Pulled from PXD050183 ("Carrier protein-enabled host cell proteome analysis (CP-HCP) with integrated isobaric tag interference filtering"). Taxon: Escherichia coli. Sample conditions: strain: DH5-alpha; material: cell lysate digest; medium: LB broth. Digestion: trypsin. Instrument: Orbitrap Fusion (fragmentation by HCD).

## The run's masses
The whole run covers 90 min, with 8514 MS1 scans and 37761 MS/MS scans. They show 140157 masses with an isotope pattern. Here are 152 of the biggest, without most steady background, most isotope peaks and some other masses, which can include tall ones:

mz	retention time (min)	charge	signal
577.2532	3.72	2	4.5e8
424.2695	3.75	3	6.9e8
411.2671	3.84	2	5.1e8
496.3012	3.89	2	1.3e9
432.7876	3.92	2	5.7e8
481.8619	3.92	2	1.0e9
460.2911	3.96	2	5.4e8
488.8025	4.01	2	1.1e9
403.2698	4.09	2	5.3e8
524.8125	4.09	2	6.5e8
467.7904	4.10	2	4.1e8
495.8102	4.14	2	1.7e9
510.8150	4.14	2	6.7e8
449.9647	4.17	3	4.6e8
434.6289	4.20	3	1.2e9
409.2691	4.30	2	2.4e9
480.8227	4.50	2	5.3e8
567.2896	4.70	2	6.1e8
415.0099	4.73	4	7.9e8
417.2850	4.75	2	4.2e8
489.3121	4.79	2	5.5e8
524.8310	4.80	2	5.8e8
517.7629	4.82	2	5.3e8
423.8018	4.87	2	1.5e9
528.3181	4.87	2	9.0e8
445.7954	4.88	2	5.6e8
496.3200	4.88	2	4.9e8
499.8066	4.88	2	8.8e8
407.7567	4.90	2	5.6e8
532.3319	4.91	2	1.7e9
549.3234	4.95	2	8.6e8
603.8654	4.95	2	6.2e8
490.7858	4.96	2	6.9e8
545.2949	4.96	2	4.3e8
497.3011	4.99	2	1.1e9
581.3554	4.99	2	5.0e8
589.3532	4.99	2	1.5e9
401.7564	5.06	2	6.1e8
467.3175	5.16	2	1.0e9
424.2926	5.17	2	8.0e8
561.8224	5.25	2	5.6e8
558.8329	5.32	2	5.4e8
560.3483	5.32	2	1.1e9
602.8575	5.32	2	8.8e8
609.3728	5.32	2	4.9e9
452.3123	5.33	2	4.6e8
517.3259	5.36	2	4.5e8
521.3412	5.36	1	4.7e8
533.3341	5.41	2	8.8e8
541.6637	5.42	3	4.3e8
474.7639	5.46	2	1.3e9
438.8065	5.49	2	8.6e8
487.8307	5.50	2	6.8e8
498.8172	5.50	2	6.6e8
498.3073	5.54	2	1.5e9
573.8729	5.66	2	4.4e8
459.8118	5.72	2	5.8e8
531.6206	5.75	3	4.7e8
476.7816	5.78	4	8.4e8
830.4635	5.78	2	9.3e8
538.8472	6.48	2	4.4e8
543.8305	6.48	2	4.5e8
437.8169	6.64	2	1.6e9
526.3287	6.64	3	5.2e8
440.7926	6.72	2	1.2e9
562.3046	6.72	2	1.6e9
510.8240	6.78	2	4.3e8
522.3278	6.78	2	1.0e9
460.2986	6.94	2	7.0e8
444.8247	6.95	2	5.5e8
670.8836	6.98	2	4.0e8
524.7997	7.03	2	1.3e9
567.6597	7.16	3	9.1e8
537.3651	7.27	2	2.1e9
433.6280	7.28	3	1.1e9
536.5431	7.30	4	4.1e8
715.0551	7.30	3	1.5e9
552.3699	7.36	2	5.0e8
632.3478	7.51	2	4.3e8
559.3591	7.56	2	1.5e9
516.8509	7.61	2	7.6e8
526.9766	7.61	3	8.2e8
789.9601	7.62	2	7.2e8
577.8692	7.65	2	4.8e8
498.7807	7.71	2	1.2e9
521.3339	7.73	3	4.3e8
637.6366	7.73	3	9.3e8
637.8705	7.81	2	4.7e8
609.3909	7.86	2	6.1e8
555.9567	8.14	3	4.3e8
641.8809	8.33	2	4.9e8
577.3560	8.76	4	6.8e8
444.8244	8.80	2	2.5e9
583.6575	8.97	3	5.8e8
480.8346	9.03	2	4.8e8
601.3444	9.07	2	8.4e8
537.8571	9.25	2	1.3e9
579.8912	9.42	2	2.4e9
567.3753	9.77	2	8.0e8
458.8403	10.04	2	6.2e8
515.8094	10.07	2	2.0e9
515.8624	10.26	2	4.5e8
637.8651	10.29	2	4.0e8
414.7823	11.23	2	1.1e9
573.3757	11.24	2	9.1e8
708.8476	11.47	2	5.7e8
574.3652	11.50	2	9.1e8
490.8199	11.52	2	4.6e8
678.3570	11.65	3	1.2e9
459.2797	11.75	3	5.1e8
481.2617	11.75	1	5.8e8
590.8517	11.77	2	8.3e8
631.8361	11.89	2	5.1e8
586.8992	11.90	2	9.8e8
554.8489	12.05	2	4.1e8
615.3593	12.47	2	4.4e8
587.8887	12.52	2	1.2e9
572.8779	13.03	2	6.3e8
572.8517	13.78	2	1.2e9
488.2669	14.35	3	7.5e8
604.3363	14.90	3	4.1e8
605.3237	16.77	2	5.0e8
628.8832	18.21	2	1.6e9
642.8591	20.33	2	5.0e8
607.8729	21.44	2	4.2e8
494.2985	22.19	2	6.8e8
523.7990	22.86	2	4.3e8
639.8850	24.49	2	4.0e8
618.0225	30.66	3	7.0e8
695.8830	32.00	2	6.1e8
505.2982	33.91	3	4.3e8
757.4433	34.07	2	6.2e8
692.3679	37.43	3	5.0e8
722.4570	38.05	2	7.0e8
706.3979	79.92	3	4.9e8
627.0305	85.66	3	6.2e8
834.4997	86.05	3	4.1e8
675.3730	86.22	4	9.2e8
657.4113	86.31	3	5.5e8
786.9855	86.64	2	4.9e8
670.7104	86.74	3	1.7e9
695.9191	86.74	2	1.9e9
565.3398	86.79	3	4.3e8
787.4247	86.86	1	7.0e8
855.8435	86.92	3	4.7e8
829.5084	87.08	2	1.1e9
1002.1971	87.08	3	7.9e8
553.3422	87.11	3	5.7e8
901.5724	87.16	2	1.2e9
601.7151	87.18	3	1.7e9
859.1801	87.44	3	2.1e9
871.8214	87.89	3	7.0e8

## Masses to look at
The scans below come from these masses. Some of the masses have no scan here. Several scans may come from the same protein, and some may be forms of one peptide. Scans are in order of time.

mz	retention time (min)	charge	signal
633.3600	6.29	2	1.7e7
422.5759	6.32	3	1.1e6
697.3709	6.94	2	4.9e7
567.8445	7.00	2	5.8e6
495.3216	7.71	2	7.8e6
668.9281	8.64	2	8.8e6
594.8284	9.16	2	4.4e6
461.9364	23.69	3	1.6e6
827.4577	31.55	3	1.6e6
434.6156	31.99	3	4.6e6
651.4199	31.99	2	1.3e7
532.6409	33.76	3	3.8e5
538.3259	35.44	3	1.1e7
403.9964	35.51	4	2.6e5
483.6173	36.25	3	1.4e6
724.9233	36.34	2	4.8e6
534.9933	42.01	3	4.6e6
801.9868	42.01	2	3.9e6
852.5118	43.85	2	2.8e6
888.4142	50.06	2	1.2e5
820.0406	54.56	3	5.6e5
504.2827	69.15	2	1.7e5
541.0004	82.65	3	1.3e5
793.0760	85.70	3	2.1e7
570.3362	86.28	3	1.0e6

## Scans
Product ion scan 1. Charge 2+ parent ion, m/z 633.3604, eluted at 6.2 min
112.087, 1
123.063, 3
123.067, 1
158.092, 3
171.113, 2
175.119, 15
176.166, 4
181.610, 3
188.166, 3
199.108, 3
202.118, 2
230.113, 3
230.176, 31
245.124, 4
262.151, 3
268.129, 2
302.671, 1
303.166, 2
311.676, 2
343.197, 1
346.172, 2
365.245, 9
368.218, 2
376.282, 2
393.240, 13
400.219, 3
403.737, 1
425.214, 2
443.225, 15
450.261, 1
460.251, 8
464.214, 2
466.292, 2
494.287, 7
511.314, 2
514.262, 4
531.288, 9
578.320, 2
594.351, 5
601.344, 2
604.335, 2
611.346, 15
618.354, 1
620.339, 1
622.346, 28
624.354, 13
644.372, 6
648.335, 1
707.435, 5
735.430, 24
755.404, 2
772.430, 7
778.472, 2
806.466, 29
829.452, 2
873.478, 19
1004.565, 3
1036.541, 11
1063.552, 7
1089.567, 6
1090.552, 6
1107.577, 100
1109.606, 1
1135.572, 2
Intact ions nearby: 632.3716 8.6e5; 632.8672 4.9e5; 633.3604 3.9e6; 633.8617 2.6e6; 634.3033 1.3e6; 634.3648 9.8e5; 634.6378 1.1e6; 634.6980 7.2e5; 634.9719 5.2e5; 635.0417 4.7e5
Interpreted peaks: 112.087 -> Imm-R-NH3; 158.092 -> y1-NH3; 171.113 -> internal PT-CO; 175.119 -> y1; 199.108 -> internal PT; 202.118 -> internal TQ-CO; 230.113 -> internal TQ; 245.124 -> y2-NH3; 262.151 -> y2; 343.197 -> internal TQI; 346.172 -> y3-NH3; 443.225 -> y4-NH3; 460.251 -> y4; 514.262 -> y5-NH3; 531.288 -> y5; 594.351 -> a3; 604.335 -> b3-H2O; 622.346 -> b3; 624.354 -> precursor-H2O 2+; 644.372 -> y6; 735.430 -> b4; 755.404 -> y7-NH3; 772.430 -> y7; 806.466 -> b5; 873.478 -> y8; 1004.565 -> b7
First choice: [TMT6plex]-YTQIAPTSR 99%
From: Trehalose-6-phosphate synthase (otsA, P31677)

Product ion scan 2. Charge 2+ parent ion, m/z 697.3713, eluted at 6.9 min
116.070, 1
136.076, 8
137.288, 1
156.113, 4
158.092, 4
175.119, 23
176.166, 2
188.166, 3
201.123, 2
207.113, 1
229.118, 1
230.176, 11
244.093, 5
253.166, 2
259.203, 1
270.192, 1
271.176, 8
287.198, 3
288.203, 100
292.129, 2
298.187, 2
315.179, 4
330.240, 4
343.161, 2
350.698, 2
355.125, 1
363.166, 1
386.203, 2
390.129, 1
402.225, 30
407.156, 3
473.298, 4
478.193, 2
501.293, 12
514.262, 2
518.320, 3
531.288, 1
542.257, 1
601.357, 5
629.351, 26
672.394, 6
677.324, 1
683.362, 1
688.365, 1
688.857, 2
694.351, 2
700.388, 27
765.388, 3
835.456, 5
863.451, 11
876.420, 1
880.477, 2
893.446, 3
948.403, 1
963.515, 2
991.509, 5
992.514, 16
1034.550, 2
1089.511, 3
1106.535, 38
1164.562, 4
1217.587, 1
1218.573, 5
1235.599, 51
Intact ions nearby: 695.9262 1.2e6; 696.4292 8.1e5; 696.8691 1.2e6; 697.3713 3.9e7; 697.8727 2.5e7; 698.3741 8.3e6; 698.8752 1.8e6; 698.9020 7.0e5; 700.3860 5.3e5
Interpreted peaks: 136.076 -> Imm-Y; 158.092 -> y1-NH3; 175.119 -> y1; 201.123 -> internal DI-CO; 229.118 -> internal DI; 244.093 -> internal QD; 270.192 -> y2-H2O; 271.176 -> y2-NH3; 288.203 -> y2; 292.129 -> internal YQ; 343.161 -> internal DVQ; 363.166 -> internal QAY; 386.203 -> y3-NH3; 402.225 -> b2; 407.156 -> internal YQD; 473.298 -> a3; 478.193 -> internal AYQD; 501.293 -> b3; 514.262 -> y4-NH3; 531.288 -> y4; 629.351 -> b4; 672.394 -> a5; 677.324 -> y5-NH3; 683.362 -> b5-NH3; 688.365 -> precursor-H2O 2+; 688.857 -> precursor-NH3 2+; 694.351 -> y5; 700.388 -> b5; 765.388 -> y6; 835.456 -> a6; 863.451 -> b6; 876.420 -> y7-NH3; 893.446 -> y7; 963.515 -> a7; 991.509 -> b7; 992.514 -> y8; 1089.511 -> b8-NH3; 1106.535 -> b8
First choice: [TMT6plex]-GDVQAYQDIR 99%
From: Trehalose-6-phosphate synthase (otsA, P31677)

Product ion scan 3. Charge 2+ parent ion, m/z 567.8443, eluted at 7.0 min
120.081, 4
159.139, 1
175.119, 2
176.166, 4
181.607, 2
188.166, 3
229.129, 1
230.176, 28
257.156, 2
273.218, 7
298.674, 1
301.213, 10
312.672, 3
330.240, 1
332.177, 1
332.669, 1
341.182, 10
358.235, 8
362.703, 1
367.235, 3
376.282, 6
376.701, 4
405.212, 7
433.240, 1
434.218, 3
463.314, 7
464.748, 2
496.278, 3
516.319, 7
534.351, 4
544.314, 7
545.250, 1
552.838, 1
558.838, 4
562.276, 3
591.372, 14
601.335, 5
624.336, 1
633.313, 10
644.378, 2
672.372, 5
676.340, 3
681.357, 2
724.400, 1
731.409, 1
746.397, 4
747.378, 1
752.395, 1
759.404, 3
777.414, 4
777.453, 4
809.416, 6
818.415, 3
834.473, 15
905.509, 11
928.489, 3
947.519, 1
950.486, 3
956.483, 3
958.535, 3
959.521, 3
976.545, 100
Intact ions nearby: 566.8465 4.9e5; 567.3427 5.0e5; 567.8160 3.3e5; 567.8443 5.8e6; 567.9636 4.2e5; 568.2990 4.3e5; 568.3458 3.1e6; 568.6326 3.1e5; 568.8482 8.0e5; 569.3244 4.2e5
Interpreted peaks: 273.218 -> a1; 301.213 -> b1; 330.240 -> a2; 358.235 -> b2; 376.282 -> y1; 463.314 -> y2; 516.319 -> a3; 534.351 -> y3; 544.314 -> b3; 558.838 -> precursor-H2O 2+; 591.372 -> y4; 601.335 -> b4; 644.378 -> a5; 672.372 -> b5; 731.409 -> a6; 759.404 -> b6; 777.453 -> y5; 834.473 -> y6
First choice: [TMT6plex]-AGWGASK[TMT6plex] 99%
From: Phosphatidylserine decarboxylase proenzyme (psd, P0A8K3)

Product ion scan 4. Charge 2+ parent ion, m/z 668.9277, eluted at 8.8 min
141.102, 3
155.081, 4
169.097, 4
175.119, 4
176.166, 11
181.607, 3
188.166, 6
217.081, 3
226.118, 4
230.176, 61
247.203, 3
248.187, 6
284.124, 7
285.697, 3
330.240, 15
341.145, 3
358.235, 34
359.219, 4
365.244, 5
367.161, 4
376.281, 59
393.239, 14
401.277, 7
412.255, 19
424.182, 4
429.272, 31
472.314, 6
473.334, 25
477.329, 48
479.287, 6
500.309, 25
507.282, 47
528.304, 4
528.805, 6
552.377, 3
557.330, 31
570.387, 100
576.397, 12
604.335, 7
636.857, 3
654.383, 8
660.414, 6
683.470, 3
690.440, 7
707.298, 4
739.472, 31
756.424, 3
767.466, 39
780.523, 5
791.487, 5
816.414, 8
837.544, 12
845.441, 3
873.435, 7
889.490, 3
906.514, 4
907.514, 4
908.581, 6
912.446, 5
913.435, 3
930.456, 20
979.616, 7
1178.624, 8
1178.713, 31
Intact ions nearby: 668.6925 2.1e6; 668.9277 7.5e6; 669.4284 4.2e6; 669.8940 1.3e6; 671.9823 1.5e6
Interpreted peaks: 155.081 -> internal GP; 330.240 -> a1; 358.235 -> b1; 376.281 -> y1; 401.277 -> a2; 429.272 -> b2; 472.314 -> a3; 473.334 -> y2; 500.309 -> b3; 552.377 -> y3-H2O; 557.330 -> b4; 570.387 -> y3; 654.383 -> b5; 660.414 -> precursor-NH3 2+; 683.470 -> y4; 739.472 -> a6; 767.466 -> b6; 780.523 -> y5; 837.544 -> y6; 908.581 -> y7; 979.616 -> y8
First choice: [TMT6plex]-QAAGPLPPK[TMT6plex] 99%
From: Trehalose-6-phosphate synthase (otsA, P31677)

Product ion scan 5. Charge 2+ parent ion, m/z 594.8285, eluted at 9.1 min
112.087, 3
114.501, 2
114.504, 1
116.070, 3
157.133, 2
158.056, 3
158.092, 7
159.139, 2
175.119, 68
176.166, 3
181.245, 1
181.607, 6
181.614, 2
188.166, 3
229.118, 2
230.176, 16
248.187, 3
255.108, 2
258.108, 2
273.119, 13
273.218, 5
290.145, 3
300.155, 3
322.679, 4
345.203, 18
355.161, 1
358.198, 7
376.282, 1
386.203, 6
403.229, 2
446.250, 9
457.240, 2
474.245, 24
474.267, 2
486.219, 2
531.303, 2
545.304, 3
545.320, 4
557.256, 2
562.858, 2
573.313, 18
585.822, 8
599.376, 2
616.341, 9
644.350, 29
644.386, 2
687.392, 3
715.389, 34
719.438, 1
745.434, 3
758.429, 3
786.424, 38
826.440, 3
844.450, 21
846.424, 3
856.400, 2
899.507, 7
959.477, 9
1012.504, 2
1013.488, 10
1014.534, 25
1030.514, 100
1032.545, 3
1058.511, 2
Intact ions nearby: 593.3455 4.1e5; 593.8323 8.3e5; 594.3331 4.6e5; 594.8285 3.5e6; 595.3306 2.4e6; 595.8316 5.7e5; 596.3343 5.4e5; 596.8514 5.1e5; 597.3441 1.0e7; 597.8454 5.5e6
Interpreted peaks: 112.087 -> Imm-R-NH3; 158.092 -> y1-NH3; 175.119 -> y1; 229.118 -> internal EV; 273.119 -> y2-NH3; 290.145 -> y2; 300.155 -> internal EVA; 345.203 -> b1; 386.203 -> y3-NH3; 403.229 -> y3; 446.250 -> a2; 457.240 -> y4-NH3; 474.245 -> b2; 474.267 -> y4; 545.304 -> y5; 545.320 -> a3; 573.313 -> b3; 585.822 -> precursor-H2O 2+; 616.341 -> y6; 644.350 -> b4; 687.392 -> a5; 715.389 -> b5; 758.429 -> a6; 786.424 -> b6; 826.440 -> y8-H2O; 844.450 -> y8; 899.507 -> b7; 1014.534 -> b8
First choice: [TMT6plex]-DEVAAALDR 99%
From: Trehalose-6-phosphate synthase (otsA, P31677)

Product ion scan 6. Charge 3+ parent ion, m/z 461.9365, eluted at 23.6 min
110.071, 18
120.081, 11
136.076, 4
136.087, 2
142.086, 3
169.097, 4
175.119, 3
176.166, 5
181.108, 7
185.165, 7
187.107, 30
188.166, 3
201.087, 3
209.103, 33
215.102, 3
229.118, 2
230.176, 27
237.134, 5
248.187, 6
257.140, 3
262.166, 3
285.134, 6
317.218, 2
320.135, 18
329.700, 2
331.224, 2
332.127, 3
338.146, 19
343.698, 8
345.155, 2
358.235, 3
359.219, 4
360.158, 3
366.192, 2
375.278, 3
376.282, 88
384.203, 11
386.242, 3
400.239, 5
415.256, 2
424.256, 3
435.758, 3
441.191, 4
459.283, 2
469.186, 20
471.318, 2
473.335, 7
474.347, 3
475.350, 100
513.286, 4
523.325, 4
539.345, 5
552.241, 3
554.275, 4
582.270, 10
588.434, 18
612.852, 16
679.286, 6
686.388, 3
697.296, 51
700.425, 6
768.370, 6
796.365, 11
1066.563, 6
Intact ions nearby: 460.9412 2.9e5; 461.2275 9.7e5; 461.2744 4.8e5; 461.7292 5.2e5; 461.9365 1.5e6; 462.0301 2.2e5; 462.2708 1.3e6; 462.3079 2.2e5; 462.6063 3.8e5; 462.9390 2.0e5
Interpreted peaks: 110.071 -> Imm-H; 181.108 -> a2; 187.107 -> internal DV-CO; 201.087 -> internal AE; 209.103 -> b2; 215.102 -> internal DV; 229.118 -> internal LD; 320.135 -> b3-H2O; 332.127 -> internal AEM; 338.146 -> b3; 360.158 -> internal MLD; 441.191 -> a4; 469.186 -> b4; 554.275 -> a5; 582.270 -> b5; 679.286 -> b6-H2O; 697.296 -> b6; 768.370 -> a7; 796.365 -> b7
First choice: HAEMLDVIVK[TMT6plex] 99%
From: Trehalose-6-phosphate synthase (otsA, P31677)

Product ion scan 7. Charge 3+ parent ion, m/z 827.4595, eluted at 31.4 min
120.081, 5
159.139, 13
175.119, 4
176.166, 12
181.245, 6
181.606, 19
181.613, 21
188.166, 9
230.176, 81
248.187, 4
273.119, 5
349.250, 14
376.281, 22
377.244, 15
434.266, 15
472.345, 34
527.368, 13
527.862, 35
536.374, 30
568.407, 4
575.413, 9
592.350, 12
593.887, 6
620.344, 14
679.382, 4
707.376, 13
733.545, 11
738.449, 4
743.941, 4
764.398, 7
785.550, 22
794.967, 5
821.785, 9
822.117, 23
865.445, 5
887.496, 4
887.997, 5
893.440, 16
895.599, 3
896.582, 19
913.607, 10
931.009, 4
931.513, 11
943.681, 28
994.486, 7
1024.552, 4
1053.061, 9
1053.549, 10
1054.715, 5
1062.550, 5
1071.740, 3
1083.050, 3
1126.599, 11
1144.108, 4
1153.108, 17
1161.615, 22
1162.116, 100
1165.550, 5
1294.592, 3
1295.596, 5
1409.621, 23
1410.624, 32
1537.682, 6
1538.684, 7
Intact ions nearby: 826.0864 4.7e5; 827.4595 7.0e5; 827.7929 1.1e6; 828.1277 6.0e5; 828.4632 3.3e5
Interpreted peaks: 120.081 -> Imm-F; 273.119 -> internal TGN; 349.250 -> a1; 376.281 -> y1; 377.244 -> b1; 434.266 -> b2; 472.345 -> y4 2+; 527.862 -> y5-NH3 2+; 536.374 -> y5 2+; 568.407 -> internal PLK[TMT6plex]; 592.350 -> a3; 593.887 -> y6 2+; 620.344 -> b3; 679.382 -> a4; 707.376 -> b4; 733.545 -> y2; 743.941 -> y9 2+; 764.398 -> b5; 821.785 -> precursor-NH3 3+; 822.117 -> precursor-NH3 3+ M+1; 865.445 -> a6; 887.496 -> y12 2+; 887.997 -> y12 2+ M+1; 893.440 -> b6; 931.009 -> y13 2+; 943.681 -> y4; 994.486 -> b7; 1053.061 -> b15 2+; 1054.715 -> y5-NH3; 1071.740 -> y5; 1165.550 -> b9; 1294.592 -> b10; 1295.596 -> b10 M+1; 1409.621 -> b11; 1410.624 -> b11 M+1; 1537.682 -> b12; 1538.684 -> b12 M+1
First choice: [TMT6plex]-FGWSGETGNEDQPLK[TMT6plex]K[TMT6plex] 99%
From: Trehalose-6-phosphate synthase (otsA, P31677)

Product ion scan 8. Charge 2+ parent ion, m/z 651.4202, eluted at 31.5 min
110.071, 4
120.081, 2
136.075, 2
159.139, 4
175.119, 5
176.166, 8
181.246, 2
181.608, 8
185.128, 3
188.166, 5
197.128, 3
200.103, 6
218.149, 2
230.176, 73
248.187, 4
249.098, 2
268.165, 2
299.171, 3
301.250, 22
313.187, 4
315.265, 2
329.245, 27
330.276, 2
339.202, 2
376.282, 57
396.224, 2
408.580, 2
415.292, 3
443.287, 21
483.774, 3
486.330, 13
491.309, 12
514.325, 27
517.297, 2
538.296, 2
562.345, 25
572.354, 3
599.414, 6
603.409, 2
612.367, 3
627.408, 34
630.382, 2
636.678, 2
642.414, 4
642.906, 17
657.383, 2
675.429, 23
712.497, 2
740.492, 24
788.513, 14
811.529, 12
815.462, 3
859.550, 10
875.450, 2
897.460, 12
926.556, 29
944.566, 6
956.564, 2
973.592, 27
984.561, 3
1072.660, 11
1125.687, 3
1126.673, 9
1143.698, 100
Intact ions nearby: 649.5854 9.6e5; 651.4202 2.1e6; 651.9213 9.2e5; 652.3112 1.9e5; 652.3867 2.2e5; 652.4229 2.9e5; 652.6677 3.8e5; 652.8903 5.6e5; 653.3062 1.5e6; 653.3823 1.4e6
Interpreted peaks: 301.250 -> a1; 329.245 -> b1; 376.282 -> y1; 415.292 -> a2; 443.287 -> b2; 486.330 -> a3; 491.309 -> y2; 514.325 -> b3; 562.345 -> y3; 599.414 -> a4; 627.408 -> b4; 642.414 -> precursor-H2O 2+; 642.906 -> precursor-NH3 2+; 675.429 -> y4; 712.497 -> a5; 740.492 -> b5; 788.513 -> y5; 811.529 -> b6; 859.550 -> y6; 926.556 -> b7; 956.564 -> y7-NH3; 973.592 -> y7
First choice: [TMT6plex]-VNALLADK[TMT6plex] 99%
From: Trehalose-6-phosphate synthase (otsA, P31677)

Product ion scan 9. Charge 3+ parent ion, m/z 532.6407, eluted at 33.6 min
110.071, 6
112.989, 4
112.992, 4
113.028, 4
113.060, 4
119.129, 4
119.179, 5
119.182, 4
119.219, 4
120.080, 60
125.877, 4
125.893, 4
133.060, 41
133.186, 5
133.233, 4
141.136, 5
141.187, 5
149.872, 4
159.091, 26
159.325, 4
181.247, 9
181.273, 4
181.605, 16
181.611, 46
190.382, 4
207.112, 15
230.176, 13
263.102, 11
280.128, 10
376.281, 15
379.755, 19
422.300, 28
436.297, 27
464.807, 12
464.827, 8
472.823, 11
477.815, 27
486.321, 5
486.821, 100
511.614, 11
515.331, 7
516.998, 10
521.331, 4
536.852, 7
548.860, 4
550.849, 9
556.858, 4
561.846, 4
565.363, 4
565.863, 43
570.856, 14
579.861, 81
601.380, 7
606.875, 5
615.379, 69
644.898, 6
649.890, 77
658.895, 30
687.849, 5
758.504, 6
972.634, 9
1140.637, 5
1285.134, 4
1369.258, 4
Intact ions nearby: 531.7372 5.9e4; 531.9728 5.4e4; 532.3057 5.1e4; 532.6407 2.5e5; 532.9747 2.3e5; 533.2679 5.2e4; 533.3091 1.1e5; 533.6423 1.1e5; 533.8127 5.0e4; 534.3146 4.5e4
Interpreted peaks: 120.080 -> Imm-F; 133.060 -> y1; 159.091 -> Imm-W; 263.102 -> y2-NH3; 280.128 -> y2; 379.755 -> b3 2+; 436.297 -> b4 2+; 477.815 -> b5-H2O 2+; 486.821 -> b5 2+; 570.856 -> b6-H2O 2+; 579.861 -> b6 2+; 606.875 -> b7-NH3 2+; 615.379 -> b7 2+; 649.890 -> b8-H2O 2+; 658.895 -> b8 2+; 758.504 -> b3; 972.634 -> b5
First choice: [TMT6plex]-K[TMT6plex]GNITWASFN 99%
From: Trehalose-6-phosphate synthase (otsA, P31677)

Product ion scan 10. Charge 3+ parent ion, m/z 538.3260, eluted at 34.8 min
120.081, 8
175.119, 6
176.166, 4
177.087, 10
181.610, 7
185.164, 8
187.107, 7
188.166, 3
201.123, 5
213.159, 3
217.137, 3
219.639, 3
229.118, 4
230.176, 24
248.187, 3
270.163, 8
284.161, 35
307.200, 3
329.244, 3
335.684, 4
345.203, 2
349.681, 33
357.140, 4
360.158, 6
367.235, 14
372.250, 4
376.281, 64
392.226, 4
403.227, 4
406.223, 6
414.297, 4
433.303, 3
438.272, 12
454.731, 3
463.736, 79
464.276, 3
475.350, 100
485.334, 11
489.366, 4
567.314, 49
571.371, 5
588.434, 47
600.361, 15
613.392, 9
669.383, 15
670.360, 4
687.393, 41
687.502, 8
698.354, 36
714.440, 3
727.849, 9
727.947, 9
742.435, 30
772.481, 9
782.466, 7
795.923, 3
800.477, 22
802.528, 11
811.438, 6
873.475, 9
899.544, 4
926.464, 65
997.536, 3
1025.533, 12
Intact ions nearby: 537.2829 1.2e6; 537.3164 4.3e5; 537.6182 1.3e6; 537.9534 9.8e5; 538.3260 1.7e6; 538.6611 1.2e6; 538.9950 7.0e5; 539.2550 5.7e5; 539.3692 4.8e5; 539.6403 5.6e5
Compared with scan 6, the neutral mass is about 229.17 Da heavier. Moved by the same mass: that scan's b2 to 438.272, b3 to 567.314, b4 to 698.354, b5 to 811.438, b6 to 926.464.
Interpreted peaks: 185.164 -> internal VI-CO; 201.123 -> internal LD-CO; 213.159 -> internal VI; 219.639 -> b2 2+; 229.118 -> internal LD; 284.161 -> b3 2+; 349.681 -> b4 2+; 367.235 -> b1; 376.281 -> y1; 406.223 -> b5 2+; 438.272 -> b2; 454.731 -> b6-H2O 2+; 463.736 -> b6 2+; 475.350 -> y2; 567.314 -> b3; 588.434 -> y3; 670.360 -> a4; 687.502 -> y4; 698.354 -> b4; 802.528 -> y5; 811.438 -> b5; 926.464 -> b6; 997.536 -> a7; 1025.533 -> b7
First choice: [TMT6plex]-HAEMLDVIVK[TMT6plex] 99%
From: Trehalose-6-phosphate synthase (otsA, P31677)

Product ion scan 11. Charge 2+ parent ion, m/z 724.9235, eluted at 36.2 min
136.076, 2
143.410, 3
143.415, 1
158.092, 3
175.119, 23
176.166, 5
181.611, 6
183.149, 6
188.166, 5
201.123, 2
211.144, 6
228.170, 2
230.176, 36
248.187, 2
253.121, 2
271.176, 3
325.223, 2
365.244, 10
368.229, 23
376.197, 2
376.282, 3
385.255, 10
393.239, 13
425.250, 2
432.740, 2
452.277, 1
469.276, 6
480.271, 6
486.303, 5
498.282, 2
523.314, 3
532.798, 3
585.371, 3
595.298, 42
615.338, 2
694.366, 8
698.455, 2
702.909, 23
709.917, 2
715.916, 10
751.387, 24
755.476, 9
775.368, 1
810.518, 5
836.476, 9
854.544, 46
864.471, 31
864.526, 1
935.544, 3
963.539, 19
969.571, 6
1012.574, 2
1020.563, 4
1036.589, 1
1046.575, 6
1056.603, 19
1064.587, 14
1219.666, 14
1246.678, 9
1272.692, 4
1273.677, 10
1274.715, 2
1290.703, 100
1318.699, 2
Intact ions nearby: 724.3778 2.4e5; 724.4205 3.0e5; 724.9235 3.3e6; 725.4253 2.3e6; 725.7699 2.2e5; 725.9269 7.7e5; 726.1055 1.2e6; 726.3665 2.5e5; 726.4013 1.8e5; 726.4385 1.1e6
Interpreted peaks: 136.076 -> Imm-Y; 158.092 -> y1-NH3; 175.119 -> y1; 183.149 -> internal PL-CO; 201.123 -> internal VT; 211.144 -> internal PL; 271.176 -> y2-NH3; 368.229 -> y3-NH3; 385.255 -> y3; 469.276 -> y4-NH3; 480.271 -> b2; 486.303 -> y4; 585.371 -> y5; 595.298 -> b3; 694.366 -> b4; 698.455 -> y6; 715.916 -> precursor-H2O 2+; 751.387 -> b5; 755.476 -> y7; 836.476 -> a6; 854.544 -> y8; 864.471 -> b6; 935.544 -> a7; 963.539 -> b7; 969.571 -> y9; 1036.589 -> a8; 1046.575 -> b8-H2O; 1056.603 -> y10; 1064.587 -> b8; 1274.715 -> b10
First choice: [TMT6plex]-YSDVGLVTPLR 99%
From: Trehalose-6-phosphate synthase (otsA, P31677)

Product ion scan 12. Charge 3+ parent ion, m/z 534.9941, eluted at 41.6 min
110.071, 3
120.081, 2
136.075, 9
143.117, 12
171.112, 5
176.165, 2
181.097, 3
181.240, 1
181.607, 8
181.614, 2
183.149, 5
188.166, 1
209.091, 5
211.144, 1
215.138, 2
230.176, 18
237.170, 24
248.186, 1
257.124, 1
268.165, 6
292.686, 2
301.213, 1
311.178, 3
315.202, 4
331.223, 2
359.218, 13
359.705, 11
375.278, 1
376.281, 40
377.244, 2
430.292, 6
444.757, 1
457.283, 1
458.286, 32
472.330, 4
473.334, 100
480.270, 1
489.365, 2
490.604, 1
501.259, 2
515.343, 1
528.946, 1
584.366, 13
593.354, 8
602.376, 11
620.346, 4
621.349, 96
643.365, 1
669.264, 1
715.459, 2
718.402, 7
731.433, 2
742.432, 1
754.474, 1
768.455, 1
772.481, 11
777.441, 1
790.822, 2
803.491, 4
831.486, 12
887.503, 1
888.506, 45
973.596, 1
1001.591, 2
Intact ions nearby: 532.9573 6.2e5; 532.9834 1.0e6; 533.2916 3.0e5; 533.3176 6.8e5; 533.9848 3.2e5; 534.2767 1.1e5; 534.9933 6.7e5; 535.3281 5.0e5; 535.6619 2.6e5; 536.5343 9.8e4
Interpreted peaks: 136.075 -> Imm-Y; 143.117 -> internal IG-CO; 171.112 -> internal IG; 183.149 -> internal PI-CO; 211.144 -> internal PI; 237.170 -> y2 2+; 292.686 -> y3-H2O 2+; 331.223 -> a1; 359.218 -> b1; 376.281 -> y1; 430.292 -> a2; 458.286 -> b2; 473.334 -> y2; 584.366 -> y3-H2O; 593.354 -> a3; 602.376 -> y3; 621.349 -> b3; 715.459 -> y4; 718.402 -> b4; 754.474 -> y5-H2O; 772.481 -> y5; 803.491 -> a5; 831.486 -> b5; 888.506 -> b6; 973.596 -> a7; 1001.591 -> b7
First choice: [TMT6plex]-EVYPIGIEPK[TMT6plex] 99%
From: Trehalose-6-phosphate synthase (otsA, P31677)

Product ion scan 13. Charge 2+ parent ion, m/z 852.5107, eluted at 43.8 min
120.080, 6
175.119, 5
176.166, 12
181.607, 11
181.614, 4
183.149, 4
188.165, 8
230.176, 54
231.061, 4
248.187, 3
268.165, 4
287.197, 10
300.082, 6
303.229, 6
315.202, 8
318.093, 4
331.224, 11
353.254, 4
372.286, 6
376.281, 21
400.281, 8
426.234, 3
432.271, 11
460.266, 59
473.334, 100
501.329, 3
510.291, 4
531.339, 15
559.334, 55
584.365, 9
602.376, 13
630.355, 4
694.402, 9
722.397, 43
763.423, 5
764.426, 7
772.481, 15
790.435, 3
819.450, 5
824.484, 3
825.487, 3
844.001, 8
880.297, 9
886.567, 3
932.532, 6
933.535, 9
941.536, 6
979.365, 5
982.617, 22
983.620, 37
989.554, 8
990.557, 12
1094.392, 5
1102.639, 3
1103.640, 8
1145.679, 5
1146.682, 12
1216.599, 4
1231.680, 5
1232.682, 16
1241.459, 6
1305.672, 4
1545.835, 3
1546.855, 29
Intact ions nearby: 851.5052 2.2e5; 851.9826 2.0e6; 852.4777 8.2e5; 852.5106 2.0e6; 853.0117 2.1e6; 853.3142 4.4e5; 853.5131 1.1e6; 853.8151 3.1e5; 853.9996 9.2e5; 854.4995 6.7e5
Against scan 12, this peptide measures about 101.05 Da heavier. The peaks in common include scan 12's y1, y2, y3 and y5. Shifted by that mass: scan 12's b1 to 460.266 (b2 here), b2 to 559.334 (b3 here), b3 to 722.397 (b4 here), b4 to 819.450 (b5 here), b5 to 932.532 (b6 here).
Interpreted peaks: 268.165 -> internal PIG; 303.229 -> a1; 331.224 -> b1; 376.281 -> y1; 432.271 -> a2; 460.266 -> b2; 473.334 -> y2; 510.291 -> internal PIGIE; 531.339 -> a3; 559.334 -> b3; 584.365 -> y3-H2O; 602.376 -> y3; 694.402 -> a4; 722.397 -> b4; 772.481 -> y5; 819.450 -> b5; 844.001 -> precursor-NH3 2+; 932.532 -> b6; 982.617 -> y7; 989.554 -> b7; 1102.639 -> b8; 1145.679 -> y8; 1231.680 -> b9
First choice: [TMT6plex]-TEVYPIGIEPK[TMT6plex] 99%
From: Trehalose-6-phosphate synthase (otsA, P31677)

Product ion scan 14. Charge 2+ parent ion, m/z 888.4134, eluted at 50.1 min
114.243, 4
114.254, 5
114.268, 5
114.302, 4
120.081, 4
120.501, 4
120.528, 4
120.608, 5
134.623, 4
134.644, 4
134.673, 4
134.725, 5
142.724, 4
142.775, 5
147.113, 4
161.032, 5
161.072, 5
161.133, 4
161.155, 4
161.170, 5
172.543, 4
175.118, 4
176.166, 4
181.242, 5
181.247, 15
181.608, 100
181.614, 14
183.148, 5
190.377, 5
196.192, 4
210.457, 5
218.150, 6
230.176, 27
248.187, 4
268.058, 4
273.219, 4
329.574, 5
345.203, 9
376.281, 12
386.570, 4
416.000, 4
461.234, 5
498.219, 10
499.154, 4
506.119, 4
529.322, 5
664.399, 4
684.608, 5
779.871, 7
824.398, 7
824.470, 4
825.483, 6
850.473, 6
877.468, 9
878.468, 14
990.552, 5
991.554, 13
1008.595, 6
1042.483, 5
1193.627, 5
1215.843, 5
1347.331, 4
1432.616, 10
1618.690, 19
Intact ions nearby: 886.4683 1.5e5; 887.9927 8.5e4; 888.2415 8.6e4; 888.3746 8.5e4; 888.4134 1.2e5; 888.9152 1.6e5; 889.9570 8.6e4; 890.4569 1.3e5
Interpreted peaks: none made
First choice: not identified

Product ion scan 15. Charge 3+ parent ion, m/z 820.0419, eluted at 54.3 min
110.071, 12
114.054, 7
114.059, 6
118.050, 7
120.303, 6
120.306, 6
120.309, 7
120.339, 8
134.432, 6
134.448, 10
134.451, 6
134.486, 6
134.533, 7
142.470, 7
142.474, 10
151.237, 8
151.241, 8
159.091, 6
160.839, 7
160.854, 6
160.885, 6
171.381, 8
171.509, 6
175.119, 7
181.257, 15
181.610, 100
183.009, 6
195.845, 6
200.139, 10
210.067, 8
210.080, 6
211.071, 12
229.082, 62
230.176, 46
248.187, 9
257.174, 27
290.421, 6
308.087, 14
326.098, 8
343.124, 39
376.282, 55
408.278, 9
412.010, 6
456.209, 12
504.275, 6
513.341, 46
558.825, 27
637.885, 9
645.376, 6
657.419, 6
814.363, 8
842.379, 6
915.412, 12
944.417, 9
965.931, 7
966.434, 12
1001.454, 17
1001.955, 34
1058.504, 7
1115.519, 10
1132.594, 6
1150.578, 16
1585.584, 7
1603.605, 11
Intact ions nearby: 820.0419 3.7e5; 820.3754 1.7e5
Interpreted peaks: none made
First choice: unknown

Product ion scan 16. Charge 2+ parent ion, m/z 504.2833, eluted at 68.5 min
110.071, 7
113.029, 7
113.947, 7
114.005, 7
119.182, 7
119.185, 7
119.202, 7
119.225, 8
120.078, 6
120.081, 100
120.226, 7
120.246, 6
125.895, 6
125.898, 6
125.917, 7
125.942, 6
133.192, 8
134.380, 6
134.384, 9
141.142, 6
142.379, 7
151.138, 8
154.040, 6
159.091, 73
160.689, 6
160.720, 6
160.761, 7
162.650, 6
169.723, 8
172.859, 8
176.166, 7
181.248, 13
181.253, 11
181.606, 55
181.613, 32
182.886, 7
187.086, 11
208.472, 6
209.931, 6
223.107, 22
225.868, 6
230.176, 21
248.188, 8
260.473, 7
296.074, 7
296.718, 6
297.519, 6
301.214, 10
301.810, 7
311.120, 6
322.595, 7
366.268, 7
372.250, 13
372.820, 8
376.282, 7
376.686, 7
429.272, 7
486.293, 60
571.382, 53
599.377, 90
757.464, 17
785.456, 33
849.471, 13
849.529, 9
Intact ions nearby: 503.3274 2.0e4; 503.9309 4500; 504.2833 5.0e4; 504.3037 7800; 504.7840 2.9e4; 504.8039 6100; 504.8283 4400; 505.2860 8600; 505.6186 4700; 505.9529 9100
Interpreted peaks: 120.081 -> Imm-F; 159.091 -> Imm-W; 223.107 -> y2; 301.214 -> b1; 372.250 -> b2; 429.272 -> b3; 486.293 -> b4; 571.382 -> a5; 599.377 -> b5; 757.464 -> a6; 785.456 -> b6
First choice: [TMT6plex]-AAGGLWFG 95%
From: Trehalose-6-phosphate synthase (otsA, P31677)

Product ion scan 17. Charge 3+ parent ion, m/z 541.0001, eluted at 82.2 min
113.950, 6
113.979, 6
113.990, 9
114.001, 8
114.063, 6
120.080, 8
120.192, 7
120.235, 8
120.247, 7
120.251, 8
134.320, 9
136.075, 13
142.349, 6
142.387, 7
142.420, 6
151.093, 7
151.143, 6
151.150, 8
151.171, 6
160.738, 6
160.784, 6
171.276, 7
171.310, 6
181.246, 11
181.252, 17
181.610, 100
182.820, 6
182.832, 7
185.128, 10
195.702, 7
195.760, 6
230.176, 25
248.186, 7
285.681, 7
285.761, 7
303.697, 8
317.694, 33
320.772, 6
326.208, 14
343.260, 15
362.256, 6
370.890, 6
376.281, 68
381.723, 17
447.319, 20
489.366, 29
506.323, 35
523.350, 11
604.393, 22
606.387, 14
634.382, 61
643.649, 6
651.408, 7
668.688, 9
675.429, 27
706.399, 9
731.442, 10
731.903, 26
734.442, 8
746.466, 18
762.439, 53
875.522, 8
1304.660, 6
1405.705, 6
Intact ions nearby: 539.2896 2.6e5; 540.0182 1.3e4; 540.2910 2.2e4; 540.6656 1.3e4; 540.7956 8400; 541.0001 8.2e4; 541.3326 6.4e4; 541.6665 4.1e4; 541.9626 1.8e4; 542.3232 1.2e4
Interpreted peaks: 136.075 -> Imm-Y; 343.260 -> b1; 376.281 -> y1; 489.366 -> y2; 506.323 -> b2; 604.393 -> y3; 606.387 -> a3; 634.382 -> b3; 675.429 -> y4; 734.442 -> a4; 746.466 -> y5; 762.439 -> b4; 875.522 -> b5
First choice: [TMT6plex]-LYQQLAADLK[TMT6plex] 99%
From: Exu regulon transcriptional regulator (exuR, P0ACL3)

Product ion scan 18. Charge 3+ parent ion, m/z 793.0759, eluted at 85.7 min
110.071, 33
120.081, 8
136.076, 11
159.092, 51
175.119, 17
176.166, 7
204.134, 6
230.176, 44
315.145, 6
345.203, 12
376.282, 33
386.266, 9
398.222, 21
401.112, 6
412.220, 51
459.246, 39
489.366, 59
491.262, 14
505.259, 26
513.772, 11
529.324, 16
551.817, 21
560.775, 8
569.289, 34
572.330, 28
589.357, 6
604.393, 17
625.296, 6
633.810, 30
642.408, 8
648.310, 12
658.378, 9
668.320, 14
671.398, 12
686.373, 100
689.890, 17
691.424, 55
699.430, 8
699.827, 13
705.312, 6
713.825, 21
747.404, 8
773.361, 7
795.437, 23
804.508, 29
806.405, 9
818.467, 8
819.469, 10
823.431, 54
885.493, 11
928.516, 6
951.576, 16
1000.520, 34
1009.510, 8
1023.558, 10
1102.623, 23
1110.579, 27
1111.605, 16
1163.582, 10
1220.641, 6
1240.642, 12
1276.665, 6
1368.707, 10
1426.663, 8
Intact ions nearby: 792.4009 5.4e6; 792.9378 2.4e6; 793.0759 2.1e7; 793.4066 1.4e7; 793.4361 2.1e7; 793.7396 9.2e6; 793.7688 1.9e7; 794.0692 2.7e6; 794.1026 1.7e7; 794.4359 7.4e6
Interpreted peaks: 110.071 -> Imm-H; 120.081 -> Imm-F; 159.092 -> Imm-W; 315.145 -> internal WQ; 376.282 -> y1; 412.220 -> b5 2+; 459.246 -> b2; 489.366 -> y2; 505.259 -> b6 2+; 560.775 -> b7-NH3 2+; 569.289 -> b7 2+; 572.330 -> b3; 604.393 -> y3; 625.296 -> b8-NH3 2+; 633.810 -> b8 2+; 658.378 -> a4; 686.373 -> b4; 691.424 -> y4; 705.312 -> b9-NH3 2+; 713.825 -> b9 2+; 795.437 -> a5; 804.508 -> y5; 806.405 -> b5-NH3; 823.431 -> b5; 951.576 -> y6; 1009.510 -> b6; 1111.605 -> y7; 1240.642 -> y8; 1368.707 -> y9; 1426.663 -> b9
First choice: [TMT6plex]-NDINHWQEC[Carbamidomethyl]FISDLK[TMT6plex] 99%
From: Trehalose-6-phosphate synthase (otsA, P31677)

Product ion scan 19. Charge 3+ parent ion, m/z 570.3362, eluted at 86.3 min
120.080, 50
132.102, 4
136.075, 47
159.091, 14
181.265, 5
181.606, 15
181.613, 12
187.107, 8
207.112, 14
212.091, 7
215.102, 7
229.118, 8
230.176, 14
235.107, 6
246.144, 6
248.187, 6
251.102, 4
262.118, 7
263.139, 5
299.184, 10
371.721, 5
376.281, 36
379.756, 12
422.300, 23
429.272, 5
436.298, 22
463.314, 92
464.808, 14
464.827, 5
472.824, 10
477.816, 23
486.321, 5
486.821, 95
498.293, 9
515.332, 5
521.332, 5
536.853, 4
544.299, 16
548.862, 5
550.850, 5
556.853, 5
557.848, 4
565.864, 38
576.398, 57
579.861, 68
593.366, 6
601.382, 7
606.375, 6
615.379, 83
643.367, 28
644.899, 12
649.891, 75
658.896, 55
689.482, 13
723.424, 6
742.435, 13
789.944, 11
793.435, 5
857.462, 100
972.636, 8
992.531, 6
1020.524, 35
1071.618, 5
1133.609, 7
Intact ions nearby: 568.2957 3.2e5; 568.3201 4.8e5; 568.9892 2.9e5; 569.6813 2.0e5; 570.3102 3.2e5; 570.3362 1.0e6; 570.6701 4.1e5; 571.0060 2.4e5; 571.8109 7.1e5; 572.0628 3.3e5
Compared with scan 9, this peptide measures about 113.09 Da heavier. Recurring here: that scan's b3 2+, b4 2+, b5, b5 2+, b6 2+, b7 2+ and b8 2+. Moved by the same mass: scan 9's y1 to 246.144 (y2 here).
Interpreted peaks: 120.080 -> Imm-F; 132.102 -> y1; 159.091 -> Imm-W; 229.118 -> y2-NH3; 246.144 -> y2; 379.756 -> b3 2+; 436.298 -> b4 2+; 477.816 -> b5-H2O 2+; 486.821 -> b5 2+; 579.861 -> b6 2+; 606.375 -> b7-H2O 2+; 615.379 -> b7 2+; 649.891 -> b8-H2O 2+; 658.896 -> b8 2+; 723.424 -> b9-H2O 2+; 972.636 -> b5
First choice: [TMT6plex]-K[TMT6plex]GNITWASFNL 99%
From: Trehalose-6-phosphate synthase (otsA, P31677)

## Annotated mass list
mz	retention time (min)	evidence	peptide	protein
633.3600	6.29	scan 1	[TMT6plex]-YTQIAPTSR	otsA
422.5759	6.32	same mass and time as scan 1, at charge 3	[TMT6plex]-YTQIAPTSR	otsA
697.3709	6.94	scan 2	[TMT6plex]-GDVQAYQDIR	otsA
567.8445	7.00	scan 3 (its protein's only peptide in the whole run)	[TMT6plex]-AGWGASK[TMT6plex]	psd (rests on one peptide)
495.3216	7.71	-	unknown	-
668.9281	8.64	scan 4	[TMT6plex]-QAAGPLPPK[TMT6plex]	otsA
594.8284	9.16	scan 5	[TMT6plex]-DEVAAALDR	otsA
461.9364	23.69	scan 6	HAEMLDVIVK[TMT6plex]	otsA
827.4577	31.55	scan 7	[TMT6plex]-FGWSGETGNEDQPLK[TMT6plex]K[TMT6plex]	otsA
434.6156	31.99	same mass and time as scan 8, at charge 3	[TMT6plex]-VNALLADK[TMT6plex]	otsA
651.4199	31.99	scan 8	[TMT6plex]-VNALLADK[TMT6plex]	otsA
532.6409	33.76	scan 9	[TMT6plex]-K[TMT6plex]GNITWASFN	otsA
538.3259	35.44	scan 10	[TMT6plex]-HAEMLDVIVK[TMT6plex]	otsA
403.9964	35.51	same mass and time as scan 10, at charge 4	[TMT6plex]-HAEMLDVIVK[TMT6plex]	otsA
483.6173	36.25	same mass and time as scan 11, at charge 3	[TMT6plex]-YSDVGLVTPLR	otsA
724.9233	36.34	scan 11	[TMT6plex]-YSDVGLVTPLR	otsA
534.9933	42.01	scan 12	[TMT6plex]-EVYPIGIEPK[TMT6plex]	otsA
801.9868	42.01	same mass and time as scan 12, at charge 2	[TMT6plex]-EVYPIGIEPK[TMT6plex]	otsA
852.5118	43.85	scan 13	[TMT6plex]-TEVYPIGIEPK[TMT6plex]	otsA
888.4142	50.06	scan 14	unknown	-
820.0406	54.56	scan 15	unknown	-
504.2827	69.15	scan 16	[TMT6plex]-AAGGLWFG	otsA
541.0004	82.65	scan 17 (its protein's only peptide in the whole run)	[TMT6plex]-LYQQLAADLK[TMT6plex]	exuR (rests on one peptide)
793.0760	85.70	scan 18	[TMT6plex]-NDINHWQEC[Carbamidomethyl]FISDLK[TMT6plex]	otsA
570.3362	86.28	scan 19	[TMT6plex]-K[TMT6plex]GNITWASFNL	otsA

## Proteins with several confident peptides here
- Scans 1, 2, 4, 5, 6, 7, 8, 9, 10, 11, 12, 13, 16, 18 and 19: 14 peptides of Trehalose-6-phosphate synthase (otsA, P31677). These scans cover residues 34-55, 58-68, 109-116, 221-231, 236-244, 293-311, 351-361, 407-415 and 428-452 of its 474 residues.